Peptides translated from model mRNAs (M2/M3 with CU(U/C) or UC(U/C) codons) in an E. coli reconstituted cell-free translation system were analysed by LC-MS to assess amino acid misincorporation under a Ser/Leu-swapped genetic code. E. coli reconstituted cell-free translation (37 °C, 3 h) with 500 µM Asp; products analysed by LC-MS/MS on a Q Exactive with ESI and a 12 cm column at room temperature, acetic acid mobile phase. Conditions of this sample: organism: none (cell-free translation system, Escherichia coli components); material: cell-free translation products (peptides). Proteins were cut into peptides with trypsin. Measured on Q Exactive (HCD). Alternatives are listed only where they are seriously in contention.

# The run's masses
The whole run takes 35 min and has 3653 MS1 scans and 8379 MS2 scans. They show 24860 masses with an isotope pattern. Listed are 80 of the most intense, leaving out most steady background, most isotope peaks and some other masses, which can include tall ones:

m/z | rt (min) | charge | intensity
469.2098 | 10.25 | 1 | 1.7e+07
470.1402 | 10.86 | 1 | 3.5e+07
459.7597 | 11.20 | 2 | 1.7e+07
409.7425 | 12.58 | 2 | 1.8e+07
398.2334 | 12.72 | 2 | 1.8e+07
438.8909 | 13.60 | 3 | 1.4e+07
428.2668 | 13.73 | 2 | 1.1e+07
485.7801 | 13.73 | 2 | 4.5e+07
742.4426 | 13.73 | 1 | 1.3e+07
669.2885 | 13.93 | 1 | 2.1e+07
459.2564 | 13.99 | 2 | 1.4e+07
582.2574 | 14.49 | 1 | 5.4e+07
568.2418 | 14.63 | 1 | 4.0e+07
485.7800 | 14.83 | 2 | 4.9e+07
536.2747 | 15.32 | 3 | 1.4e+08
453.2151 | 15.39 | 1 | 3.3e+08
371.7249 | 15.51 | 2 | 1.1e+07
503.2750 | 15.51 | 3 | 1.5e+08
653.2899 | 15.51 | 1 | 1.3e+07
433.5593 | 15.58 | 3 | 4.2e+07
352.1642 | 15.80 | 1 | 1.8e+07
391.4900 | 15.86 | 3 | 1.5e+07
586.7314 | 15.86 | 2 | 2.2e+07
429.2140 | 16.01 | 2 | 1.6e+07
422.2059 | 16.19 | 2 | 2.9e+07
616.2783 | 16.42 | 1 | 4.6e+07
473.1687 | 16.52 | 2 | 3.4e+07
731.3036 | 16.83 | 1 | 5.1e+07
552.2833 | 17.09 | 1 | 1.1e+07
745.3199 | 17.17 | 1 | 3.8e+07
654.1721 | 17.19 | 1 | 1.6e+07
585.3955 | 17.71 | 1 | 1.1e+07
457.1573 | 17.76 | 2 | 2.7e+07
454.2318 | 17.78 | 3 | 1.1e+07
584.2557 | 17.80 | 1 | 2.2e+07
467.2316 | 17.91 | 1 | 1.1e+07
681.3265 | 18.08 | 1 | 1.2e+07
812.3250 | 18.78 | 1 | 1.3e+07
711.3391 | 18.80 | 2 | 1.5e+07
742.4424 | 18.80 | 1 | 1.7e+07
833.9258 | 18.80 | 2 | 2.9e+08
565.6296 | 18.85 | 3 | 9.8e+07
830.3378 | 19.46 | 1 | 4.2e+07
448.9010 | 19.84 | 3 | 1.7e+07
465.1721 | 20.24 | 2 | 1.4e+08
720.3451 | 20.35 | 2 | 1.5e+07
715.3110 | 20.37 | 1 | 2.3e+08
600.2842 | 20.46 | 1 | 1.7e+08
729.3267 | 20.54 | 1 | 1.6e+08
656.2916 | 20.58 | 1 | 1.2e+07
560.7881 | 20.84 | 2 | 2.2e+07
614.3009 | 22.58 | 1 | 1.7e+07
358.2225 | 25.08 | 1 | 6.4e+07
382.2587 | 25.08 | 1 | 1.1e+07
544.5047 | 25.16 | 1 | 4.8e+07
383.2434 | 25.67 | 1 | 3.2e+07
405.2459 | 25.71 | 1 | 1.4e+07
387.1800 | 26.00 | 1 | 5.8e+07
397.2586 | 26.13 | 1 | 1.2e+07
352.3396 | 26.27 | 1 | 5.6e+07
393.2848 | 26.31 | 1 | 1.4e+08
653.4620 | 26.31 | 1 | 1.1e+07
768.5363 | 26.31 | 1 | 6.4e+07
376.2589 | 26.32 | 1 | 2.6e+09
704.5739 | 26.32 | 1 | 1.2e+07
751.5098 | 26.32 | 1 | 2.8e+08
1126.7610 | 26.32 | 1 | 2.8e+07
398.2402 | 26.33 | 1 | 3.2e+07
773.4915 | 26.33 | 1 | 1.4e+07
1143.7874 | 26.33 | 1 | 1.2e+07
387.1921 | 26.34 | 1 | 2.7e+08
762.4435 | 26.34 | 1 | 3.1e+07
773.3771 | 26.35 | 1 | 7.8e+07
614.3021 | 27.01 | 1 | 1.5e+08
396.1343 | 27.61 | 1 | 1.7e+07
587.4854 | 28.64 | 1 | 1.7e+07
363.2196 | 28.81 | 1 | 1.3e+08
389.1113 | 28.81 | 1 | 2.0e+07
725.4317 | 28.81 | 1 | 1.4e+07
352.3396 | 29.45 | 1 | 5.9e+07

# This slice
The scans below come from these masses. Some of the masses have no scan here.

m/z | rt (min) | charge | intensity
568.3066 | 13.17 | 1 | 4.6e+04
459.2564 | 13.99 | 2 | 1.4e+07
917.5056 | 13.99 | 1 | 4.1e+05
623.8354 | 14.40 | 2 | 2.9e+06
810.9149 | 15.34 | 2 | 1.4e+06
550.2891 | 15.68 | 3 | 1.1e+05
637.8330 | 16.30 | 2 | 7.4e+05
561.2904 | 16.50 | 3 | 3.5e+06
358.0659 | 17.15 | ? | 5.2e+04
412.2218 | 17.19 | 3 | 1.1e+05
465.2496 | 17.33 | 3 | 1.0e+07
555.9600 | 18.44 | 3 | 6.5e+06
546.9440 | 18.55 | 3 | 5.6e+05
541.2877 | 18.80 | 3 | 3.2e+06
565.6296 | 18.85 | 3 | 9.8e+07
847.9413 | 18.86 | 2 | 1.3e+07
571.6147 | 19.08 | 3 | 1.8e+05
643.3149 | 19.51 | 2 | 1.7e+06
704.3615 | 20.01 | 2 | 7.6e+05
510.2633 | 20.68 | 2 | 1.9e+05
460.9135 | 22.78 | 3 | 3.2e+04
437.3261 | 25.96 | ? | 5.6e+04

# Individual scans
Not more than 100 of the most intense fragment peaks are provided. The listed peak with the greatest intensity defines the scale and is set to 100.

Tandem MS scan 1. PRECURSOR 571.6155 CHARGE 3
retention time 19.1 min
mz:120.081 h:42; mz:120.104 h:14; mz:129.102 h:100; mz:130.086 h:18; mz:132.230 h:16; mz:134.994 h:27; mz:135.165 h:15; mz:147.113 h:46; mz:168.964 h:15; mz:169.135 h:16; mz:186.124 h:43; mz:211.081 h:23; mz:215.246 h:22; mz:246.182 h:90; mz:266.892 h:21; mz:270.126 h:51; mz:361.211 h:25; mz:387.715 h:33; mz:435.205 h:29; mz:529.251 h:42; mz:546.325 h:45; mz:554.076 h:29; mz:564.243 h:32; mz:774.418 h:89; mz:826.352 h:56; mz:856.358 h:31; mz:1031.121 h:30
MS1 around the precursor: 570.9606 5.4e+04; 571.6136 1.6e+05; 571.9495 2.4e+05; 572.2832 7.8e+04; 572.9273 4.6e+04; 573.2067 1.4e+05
Proposed sequence: KFDFDNDSPVGKDVK selected as M+2
Estimated confidence: 75%
Next best: KFDFDDDSPVGKDVK selected as M+1 (prob. 10%)
More than one sequence is compatible with the scan.
Fragment assignments (first sequence):
129.10: y1-H2O
246.18: y2
147.11: y1
546.33: y5
120.08: imm. F
361.21: y3
130.09: y1-NH3

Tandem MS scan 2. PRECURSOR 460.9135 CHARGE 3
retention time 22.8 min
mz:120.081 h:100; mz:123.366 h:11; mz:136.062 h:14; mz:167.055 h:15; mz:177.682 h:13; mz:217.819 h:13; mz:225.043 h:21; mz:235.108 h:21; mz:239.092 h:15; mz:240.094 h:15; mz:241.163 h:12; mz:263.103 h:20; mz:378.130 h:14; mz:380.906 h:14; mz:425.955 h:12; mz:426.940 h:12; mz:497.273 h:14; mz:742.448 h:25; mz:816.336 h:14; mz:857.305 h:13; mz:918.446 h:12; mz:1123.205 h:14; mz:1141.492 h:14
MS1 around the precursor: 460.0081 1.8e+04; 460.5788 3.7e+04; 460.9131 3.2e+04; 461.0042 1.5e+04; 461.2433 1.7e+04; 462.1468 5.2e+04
Proposed sequence: FDFDLPVGKDVK selected as M+1
Estimated confidence: 55%
Next best: n/a
Fragment assignments:
120.08: imm. F
742.45: y7
235.11: a2
263.10: b2
378.13: int(DFD)
497.27: int(PVGKD)

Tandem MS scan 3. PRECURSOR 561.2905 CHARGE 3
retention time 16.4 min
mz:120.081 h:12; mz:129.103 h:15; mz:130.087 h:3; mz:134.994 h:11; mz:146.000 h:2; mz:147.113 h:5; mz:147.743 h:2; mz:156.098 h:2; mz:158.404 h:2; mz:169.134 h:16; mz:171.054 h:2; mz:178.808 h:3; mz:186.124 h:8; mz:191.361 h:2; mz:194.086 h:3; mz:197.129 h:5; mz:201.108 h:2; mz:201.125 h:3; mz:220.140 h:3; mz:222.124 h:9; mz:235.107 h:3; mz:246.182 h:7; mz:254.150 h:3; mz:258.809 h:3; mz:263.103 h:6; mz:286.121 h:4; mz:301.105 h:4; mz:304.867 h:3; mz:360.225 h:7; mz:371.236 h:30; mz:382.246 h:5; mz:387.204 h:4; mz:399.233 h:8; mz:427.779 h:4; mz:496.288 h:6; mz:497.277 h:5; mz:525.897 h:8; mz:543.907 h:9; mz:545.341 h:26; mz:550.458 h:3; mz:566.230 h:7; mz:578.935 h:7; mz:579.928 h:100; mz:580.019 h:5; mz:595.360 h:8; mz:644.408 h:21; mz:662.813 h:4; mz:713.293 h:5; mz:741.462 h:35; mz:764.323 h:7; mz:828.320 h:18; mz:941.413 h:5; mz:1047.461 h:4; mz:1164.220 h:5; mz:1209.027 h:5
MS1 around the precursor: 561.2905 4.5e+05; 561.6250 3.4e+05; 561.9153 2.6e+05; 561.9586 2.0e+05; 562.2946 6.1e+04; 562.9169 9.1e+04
Proposed sequence: [Formyl]-M[Oxidation]KFDFDVILPWVK
Estimated confidence: 35%
Next best: n/a
Fragment assignments:
828.32: b6
129.10: y1-H2O
120.08: imm. F
566.23: b4
764.32: b6-CH4SO
246.18: y2
147.11: y1
713.29: b5
427.78: y7^2
387.20: b3-CH4SO
286.12: b2-H2O
130.09: y1-NH3

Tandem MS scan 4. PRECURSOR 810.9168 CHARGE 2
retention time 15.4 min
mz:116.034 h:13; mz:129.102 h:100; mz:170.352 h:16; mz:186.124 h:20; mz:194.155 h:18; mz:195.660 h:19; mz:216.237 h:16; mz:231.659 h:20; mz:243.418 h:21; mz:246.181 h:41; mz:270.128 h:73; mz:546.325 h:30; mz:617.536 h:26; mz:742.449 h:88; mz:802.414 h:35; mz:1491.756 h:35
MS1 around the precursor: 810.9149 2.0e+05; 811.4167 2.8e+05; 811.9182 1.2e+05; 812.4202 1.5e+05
Proposed sequence: KFDFDHSPVGKDVK selected as M+2
Estimated confidence: 60%
Next best: n/a
Fragment assignments:
129.10: y1-H2O
742.45: y7
246.18: y2
546.33: y5

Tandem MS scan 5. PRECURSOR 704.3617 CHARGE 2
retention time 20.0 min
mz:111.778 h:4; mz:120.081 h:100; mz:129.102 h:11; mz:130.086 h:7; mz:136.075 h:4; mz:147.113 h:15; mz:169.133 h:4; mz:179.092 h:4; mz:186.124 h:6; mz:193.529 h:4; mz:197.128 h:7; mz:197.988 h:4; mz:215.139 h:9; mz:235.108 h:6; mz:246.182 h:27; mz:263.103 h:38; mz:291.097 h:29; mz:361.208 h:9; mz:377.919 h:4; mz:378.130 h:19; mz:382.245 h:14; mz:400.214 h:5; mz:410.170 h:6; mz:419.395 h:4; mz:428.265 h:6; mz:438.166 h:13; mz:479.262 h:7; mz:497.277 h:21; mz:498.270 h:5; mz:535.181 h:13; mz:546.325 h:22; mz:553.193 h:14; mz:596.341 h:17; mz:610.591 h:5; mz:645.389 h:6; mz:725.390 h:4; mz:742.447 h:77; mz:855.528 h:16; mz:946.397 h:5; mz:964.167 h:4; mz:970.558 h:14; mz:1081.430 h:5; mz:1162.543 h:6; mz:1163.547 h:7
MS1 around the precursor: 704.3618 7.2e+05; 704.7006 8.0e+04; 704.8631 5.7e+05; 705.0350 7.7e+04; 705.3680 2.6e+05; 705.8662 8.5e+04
Proposed sequence: [Formyl]-FDFDLPVGKDVK
Estimated confidence: 85%
Next best: n/a
Fragment assignments:
120.08: imm. F
742.45: y7
263.10: a2
291.10: b2
246.18: y2
546.33: y5
378.13: int(DFD)
596.34: int(PVGKDV)
855.53: y8
147.11: y1
382.25: int(PVGK)
553.19: b4
970.56: y9
535.18: b4-H2O
438.17: b3
129.10: y1-H2O
361.21: y3
197.13: int(PV)
1163.55: b10 13C
130.09: y1-NH3
186.12: int(GK)
410.17: a3
645.39: y6
1162.54: b10
428.27: y8^2
169.13: int(PV-CO)

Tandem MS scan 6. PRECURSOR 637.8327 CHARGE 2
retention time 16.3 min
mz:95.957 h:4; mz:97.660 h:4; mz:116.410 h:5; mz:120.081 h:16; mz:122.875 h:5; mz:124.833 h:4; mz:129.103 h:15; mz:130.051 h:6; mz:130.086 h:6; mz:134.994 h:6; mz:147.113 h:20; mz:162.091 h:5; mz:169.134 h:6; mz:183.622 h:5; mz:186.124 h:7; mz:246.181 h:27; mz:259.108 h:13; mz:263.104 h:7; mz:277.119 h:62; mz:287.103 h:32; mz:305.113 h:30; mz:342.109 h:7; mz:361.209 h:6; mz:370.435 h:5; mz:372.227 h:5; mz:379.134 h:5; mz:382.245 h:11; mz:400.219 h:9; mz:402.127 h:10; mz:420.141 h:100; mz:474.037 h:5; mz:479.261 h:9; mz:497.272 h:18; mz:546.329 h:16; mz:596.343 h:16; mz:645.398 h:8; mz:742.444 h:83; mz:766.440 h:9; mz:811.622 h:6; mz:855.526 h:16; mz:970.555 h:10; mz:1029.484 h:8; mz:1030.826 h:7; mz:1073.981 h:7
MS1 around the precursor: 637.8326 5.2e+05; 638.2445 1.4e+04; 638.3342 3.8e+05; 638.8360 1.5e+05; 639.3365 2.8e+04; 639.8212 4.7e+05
Relative to scan 5, the neutral mass is about 133.06 Da lighter. The peaks in common include scan 5's y1, y2, y3, y5, y6, y7, y8 and y9. Shifted by that mass: scan 5's b3 to 305.11 (b2 here), b4 to 420.14 (b3 here), b10 to 1029.48 (b9 here).
Proposed sequence: [Acetyl]-DFDLPVGKDVK
Estimated confidence: 75%
Next best: n/a
Fragment assignments:
420.14: b3
742.44: y7
277.12: a2
287.10: b2-H2O
305.11: b2
246.18: y2
147.11: y1
497.27: int(PVGKD)
546.33: y5
120.08: imm. F
596.34: int(PVGKDV)
855.53: y8
129.10: y1-H2O
382.25: int(PVGK)
402.13: b3-H2O
970.56: y9
400.22: int(VGKD)
645.40: y6
1029.48: b9
186.12: int(GK)
263.10: int(FD)
130.09: y1-NH3
130.05: a1
361.21: y3

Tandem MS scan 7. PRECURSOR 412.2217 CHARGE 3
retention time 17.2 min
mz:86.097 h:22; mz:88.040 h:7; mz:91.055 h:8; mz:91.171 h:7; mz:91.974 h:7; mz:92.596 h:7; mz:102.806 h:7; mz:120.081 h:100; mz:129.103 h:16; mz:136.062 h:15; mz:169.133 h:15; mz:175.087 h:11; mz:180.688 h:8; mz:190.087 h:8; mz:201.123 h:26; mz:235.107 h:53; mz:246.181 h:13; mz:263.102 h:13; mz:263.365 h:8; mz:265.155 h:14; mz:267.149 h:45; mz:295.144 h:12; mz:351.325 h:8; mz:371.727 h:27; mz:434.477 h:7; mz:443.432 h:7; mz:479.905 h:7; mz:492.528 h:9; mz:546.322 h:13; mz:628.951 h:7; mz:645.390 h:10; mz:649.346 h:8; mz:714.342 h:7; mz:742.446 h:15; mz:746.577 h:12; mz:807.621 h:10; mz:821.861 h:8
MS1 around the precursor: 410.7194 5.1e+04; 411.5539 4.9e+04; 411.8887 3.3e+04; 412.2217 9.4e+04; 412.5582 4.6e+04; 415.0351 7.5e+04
Proposed sequence: DFDLPVGKDVK selected as M+2
Estimated confidence: 99%
Next best: n/a
Fragment assignments:
120.08: imm. F
235.11: a2
371.73: y7^2
86.10: imm. L/I
129.10: y1-H2O
742.45: y7
265.16: y5-NH3^2
246.18: y2
263.10: b2
546.32: y5
645.39: y6
88.04: a1

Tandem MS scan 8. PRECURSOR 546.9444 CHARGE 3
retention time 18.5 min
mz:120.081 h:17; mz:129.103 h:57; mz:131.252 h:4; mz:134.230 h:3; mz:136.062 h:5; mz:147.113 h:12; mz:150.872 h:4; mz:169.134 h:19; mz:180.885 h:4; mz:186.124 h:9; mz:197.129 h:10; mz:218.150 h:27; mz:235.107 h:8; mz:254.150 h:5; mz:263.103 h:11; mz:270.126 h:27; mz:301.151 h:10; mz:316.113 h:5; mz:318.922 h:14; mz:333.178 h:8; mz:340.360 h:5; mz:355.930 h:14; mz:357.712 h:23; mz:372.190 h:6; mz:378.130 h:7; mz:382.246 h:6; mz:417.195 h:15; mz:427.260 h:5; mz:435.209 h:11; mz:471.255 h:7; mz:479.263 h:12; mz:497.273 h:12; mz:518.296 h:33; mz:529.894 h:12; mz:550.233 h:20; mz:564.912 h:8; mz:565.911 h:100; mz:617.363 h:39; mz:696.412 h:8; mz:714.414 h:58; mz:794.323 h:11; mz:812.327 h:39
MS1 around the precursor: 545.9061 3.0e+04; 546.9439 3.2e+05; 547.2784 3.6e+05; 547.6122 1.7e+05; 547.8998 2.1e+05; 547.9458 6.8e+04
Proposed sequence: FDFDSSLISILPWV
Estimated confidence: 45%
Next best: n/a
Fragment assignments:
714.41: y6
120.08: imm. F
794.32: b7-H2O
263.10: b2
235.11: a2
696.41: y6-H2O

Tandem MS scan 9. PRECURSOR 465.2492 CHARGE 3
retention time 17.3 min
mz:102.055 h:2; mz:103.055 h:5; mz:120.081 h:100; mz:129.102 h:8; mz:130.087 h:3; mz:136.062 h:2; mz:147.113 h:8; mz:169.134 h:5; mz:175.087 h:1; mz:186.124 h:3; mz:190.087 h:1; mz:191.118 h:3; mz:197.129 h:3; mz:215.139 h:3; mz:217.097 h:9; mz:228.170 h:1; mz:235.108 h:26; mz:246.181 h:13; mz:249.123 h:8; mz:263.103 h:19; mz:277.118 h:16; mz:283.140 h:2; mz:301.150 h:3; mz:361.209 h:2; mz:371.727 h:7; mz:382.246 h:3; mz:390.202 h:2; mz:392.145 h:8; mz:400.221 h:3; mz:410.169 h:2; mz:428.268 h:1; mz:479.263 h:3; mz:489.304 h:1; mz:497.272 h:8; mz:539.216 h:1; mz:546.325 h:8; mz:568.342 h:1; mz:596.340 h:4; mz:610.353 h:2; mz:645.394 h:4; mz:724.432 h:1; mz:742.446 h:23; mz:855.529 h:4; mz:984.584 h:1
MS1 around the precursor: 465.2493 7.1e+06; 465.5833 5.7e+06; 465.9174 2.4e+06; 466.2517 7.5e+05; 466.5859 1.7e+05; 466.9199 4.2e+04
Proposed sequence: none found

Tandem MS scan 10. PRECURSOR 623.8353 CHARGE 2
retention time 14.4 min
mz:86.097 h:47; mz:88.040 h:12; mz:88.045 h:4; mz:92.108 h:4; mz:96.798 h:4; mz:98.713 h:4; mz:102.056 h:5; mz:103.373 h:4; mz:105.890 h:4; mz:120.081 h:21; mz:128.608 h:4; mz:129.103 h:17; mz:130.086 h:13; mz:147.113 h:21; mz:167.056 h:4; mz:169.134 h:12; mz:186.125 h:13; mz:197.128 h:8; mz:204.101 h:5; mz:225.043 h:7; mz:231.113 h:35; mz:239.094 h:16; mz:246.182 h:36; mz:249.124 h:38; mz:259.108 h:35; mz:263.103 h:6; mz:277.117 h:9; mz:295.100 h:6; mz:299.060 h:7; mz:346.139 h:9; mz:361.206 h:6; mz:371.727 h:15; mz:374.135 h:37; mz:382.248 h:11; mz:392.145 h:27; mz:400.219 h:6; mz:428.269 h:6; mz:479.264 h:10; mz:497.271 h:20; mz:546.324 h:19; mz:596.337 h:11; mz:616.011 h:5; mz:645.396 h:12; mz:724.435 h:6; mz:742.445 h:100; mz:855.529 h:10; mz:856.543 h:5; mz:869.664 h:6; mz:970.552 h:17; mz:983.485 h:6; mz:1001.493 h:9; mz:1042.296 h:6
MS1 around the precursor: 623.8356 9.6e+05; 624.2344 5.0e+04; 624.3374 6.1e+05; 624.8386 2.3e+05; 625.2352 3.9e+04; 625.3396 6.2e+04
Proposed sequence: none found

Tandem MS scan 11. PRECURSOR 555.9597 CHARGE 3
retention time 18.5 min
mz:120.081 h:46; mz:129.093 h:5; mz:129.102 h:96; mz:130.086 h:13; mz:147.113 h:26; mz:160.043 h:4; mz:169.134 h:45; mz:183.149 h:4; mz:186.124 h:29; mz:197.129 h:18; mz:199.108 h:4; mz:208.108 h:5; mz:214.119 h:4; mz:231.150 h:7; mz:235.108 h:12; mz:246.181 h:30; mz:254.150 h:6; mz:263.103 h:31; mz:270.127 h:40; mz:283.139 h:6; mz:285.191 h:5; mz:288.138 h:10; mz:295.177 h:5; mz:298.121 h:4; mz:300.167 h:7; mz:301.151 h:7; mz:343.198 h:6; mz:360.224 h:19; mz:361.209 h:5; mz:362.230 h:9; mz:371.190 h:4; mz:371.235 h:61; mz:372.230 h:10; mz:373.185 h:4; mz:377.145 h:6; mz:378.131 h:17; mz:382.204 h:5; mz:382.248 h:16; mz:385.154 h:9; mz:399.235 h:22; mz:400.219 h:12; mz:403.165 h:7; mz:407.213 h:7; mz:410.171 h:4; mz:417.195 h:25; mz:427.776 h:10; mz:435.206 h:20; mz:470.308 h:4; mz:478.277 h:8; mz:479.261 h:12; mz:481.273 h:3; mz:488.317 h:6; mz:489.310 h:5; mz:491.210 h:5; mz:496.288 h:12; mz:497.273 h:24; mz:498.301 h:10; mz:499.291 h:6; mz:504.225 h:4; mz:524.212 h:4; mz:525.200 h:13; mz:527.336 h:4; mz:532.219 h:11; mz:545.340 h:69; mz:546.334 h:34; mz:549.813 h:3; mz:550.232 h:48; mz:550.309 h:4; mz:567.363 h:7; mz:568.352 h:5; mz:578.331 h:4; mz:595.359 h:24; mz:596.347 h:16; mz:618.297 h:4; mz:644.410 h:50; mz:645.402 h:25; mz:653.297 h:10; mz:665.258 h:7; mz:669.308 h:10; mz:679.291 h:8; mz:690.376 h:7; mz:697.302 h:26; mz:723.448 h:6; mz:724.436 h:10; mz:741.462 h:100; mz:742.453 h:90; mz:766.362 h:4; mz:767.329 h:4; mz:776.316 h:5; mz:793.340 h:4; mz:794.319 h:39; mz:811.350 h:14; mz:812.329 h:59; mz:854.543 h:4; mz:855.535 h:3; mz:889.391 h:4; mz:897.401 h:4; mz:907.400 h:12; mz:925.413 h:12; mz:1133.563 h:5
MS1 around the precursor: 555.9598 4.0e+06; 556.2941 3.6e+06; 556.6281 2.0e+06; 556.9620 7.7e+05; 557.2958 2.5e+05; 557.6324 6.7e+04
Proposed sequence: [Formyl]-MKFDFDIVLPWVK
Estimated confidence: 55%
Next best: [Formyl]-MKFDFDVILPWVK (prob. 20%)
Two adjacent residues could be the other way round.
Fragment assignments (first sequence):
741.46: y6
129.10: y1-H2O
371.24: y6^2
812.33: b6
550.23: b4
120.08: imm. F
270.13: b2-H2O
794.32: b6-H2O
246.18: y2
147.11: y1
697.30: b5
417.20: b3-H2O
435.21: b3
378.13: int(DFD)
130.09: y1-NH3
525.20: int(FDFD)
496.29: int(VLPW)
907.40: b7-H2O
925.41: b7
532.22: b4-H2O
288.14: b2
427.78: y7^2
724.44: y6-NH3
669.31: a5
679.29: b5-H2O
407.21: a3
550.31: y9-NH3^2
410.17: int(FDF)
160.04: b1
854.54: y7

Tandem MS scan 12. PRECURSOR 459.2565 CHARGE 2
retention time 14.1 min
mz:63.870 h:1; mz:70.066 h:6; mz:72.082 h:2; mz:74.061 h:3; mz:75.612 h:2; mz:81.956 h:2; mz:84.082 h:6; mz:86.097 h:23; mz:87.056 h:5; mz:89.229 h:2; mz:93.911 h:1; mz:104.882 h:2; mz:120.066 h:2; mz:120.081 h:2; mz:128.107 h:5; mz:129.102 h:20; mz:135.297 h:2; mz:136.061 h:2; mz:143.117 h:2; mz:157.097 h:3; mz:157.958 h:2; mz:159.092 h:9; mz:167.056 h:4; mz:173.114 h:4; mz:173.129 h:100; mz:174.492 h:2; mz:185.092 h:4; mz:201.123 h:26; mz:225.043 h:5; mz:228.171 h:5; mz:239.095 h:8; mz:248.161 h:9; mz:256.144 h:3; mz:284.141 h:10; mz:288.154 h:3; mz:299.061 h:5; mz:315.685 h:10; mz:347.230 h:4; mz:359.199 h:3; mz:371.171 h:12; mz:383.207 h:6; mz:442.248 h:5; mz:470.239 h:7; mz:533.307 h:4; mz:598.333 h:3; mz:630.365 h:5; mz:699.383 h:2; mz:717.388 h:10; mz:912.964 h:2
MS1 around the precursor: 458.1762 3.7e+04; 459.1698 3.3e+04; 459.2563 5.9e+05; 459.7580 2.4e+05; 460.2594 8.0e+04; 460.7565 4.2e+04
Proposed sequence: SISPWVKT
Estimated confidence: 99%
Next best: n/a
Fragment assignments:
173.13: a2
201.12: b2
86.10: imm. L/I
371.17: int(SPW)
284.14: int(PW)
717.39: y6
315.69: y5^2
159.09: imm. W
248.16: y2
470.24: int(SPWV)
70.07: imm. P
383.21: int(PWV)
84.08: imm. K-NH3
630.37: y5
228.17: int(VK)
185.09: int(SP)
533.31: y4
347.23: y3
74.06: imm. T
256.14: int(PW-CO)
157.10: int(SP-CO)
359.20: y6^2
288.15: b3
699.38: y6-H2O
120.07: y1
72.08: imm. V

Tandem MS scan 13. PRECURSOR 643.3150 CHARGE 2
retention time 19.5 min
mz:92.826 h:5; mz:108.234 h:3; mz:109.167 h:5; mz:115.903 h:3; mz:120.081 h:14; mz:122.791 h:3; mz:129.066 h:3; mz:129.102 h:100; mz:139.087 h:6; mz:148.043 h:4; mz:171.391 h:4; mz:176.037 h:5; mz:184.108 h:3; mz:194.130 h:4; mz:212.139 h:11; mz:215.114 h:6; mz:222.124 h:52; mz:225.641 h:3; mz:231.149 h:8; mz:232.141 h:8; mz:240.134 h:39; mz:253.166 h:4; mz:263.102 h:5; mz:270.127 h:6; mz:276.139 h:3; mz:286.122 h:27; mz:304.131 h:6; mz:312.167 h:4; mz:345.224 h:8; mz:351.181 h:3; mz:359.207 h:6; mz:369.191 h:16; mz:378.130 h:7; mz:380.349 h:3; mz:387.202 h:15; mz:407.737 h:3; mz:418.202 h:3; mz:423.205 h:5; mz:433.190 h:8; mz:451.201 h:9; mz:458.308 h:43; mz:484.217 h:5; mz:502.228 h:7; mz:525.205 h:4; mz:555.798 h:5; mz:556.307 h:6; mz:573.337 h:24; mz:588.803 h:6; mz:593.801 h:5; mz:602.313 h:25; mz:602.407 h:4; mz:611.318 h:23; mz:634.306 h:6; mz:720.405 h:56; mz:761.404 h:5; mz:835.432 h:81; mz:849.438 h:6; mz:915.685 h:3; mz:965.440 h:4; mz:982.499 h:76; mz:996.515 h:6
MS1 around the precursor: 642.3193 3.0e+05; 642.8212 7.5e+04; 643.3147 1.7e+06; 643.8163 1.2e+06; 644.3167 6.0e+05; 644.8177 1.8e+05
Proposed sequence: no peptide assigned

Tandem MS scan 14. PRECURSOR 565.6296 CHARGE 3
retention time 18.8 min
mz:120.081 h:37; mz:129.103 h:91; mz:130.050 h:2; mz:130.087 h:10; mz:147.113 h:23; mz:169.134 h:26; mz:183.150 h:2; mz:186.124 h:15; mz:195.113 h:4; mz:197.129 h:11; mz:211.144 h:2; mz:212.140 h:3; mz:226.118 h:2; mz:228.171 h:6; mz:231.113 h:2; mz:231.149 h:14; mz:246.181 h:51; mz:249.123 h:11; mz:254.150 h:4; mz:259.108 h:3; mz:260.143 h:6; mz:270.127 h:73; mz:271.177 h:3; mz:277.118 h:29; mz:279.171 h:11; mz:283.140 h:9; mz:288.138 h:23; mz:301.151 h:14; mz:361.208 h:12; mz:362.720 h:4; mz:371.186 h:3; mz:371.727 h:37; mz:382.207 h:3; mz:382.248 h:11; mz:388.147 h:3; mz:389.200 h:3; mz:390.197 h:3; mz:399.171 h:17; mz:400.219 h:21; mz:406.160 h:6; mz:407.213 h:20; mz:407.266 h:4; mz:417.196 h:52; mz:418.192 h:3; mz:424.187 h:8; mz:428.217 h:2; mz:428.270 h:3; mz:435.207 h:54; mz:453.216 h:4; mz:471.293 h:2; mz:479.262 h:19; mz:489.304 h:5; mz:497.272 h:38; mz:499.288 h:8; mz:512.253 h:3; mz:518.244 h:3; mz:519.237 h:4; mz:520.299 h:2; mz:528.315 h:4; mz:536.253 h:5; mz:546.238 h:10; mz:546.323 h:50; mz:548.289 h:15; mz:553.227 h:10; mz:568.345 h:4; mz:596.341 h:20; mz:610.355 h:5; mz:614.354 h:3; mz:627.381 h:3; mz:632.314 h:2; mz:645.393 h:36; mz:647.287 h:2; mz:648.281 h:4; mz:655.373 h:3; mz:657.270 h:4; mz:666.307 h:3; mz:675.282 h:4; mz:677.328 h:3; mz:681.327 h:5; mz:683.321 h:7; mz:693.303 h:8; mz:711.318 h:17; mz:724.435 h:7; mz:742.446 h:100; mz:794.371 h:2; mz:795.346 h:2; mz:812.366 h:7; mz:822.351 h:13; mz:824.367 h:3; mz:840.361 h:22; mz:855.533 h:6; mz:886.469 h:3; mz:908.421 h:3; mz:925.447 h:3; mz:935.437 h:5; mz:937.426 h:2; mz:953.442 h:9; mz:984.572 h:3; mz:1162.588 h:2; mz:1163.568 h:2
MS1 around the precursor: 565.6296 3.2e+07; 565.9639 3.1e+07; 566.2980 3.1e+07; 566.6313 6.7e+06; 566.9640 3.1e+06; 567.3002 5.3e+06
Proposed sequence: KFDFDADLPVGKDVK selected as M+1
Estimated confidence: 90%
Next best: n/a
Fragment assignments:
742.45: y7
129.10: y1-H2O
246.18: y2
546.32: y5
497.27: int(PVGKD)
120.08: imm. F
371.73: y7^2
645.39: y6
147.11: y1
400.22: int(VGKD)
596.34: int(PVGKDV)
301.15: int(GKD)
361.21: y3
382.25: int(PVGK)
130.09: y1-NH3
724.44: y7-H2O
855.53: y8
228.17: y2-H2O
489.30: y4
362.72: y7-H2O^2
254.15: int(PVG)
528.32: y5-H2O
428.27: y8^2
627.38: y6-H2O
471.29: y4-H2O

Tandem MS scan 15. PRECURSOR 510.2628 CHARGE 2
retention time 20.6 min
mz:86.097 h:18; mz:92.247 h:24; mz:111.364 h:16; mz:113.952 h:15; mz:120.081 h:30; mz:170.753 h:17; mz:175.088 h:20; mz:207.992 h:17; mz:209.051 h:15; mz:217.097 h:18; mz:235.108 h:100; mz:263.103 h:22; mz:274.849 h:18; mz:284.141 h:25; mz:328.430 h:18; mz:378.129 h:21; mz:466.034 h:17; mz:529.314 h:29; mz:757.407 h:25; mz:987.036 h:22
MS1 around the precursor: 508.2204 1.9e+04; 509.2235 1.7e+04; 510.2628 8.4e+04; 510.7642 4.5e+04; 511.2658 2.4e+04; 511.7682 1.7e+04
Proposed sequence: DFDLPWVK
Estimated confidence: 50%
Next best: n/a
Fragment assignments:
235.11: a2
120.08: imm. F
529.31: y4
284.14: int(PW)
263.10: b2
378.13: b3
86.10: imm. L/I

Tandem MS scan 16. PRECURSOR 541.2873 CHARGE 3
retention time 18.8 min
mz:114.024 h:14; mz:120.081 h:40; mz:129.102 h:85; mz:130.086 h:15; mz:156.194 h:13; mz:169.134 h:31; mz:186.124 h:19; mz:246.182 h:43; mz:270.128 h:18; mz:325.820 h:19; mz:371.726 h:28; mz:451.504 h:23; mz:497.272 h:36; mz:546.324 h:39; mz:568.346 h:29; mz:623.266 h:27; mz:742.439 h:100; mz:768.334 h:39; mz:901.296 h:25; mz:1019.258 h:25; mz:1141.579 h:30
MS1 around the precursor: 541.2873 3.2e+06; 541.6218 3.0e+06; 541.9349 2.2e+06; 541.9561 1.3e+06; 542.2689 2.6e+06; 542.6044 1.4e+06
Proposed sequence: KFDFDNLPVGKDVK
Estimated confidence: 60%
Next best: n/a
Fragment assignments:
742.44: y7
129.10: y1-H2O
246.18: y2
120.08: imm. F
546.32: y5
497.27: int(PVGKD)
371.73: y7^2
130.09: y1-NH3

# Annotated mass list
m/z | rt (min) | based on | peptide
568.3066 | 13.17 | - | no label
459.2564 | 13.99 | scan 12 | SISPWVKT
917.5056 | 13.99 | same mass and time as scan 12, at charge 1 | SISPWVKT
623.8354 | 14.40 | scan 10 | no label
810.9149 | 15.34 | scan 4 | KFDFDHSPVGKDVK selected as M+2 (uncertain)
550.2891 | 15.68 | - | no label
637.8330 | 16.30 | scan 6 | [Acetyl]-DFDLPVGKDVK (uncertain)
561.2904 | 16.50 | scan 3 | [Formyl]-M[Oxidation]KFDFDVILPWVK (only a guess)
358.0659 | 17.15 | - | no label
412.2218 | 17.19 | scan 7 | DFDLPVGKDVK selected as M+2
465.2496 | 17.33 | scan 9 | no label
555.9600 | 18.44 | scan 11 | [Formyl]-MKFDFDIVLPWVK (uncertain)
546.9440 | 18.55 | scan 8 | FDFDSSLISILPWV (only a guess)
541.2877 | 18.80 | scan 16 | KFDFDNLPVGKDVK (uncertain)
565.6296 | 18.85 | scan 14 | KFDFDADLPVGKDVK selected as M+1
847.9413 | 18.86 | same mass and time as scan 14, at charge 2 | KFDFDADLPVGKDVK selected as M+1
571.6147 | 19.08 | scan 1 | KFDFDNDSPVGKDVK selected as M+2 (uncertain)
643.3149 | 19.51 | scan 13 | no label
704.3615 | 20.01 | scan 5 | [Formyl]-FDFDLPVGKDVK
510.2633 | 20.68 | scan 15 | DFDLPWVK (only a guess)
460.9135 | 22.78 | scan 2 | FDFDLPVGKDVK selected as M+1 (uncertain)
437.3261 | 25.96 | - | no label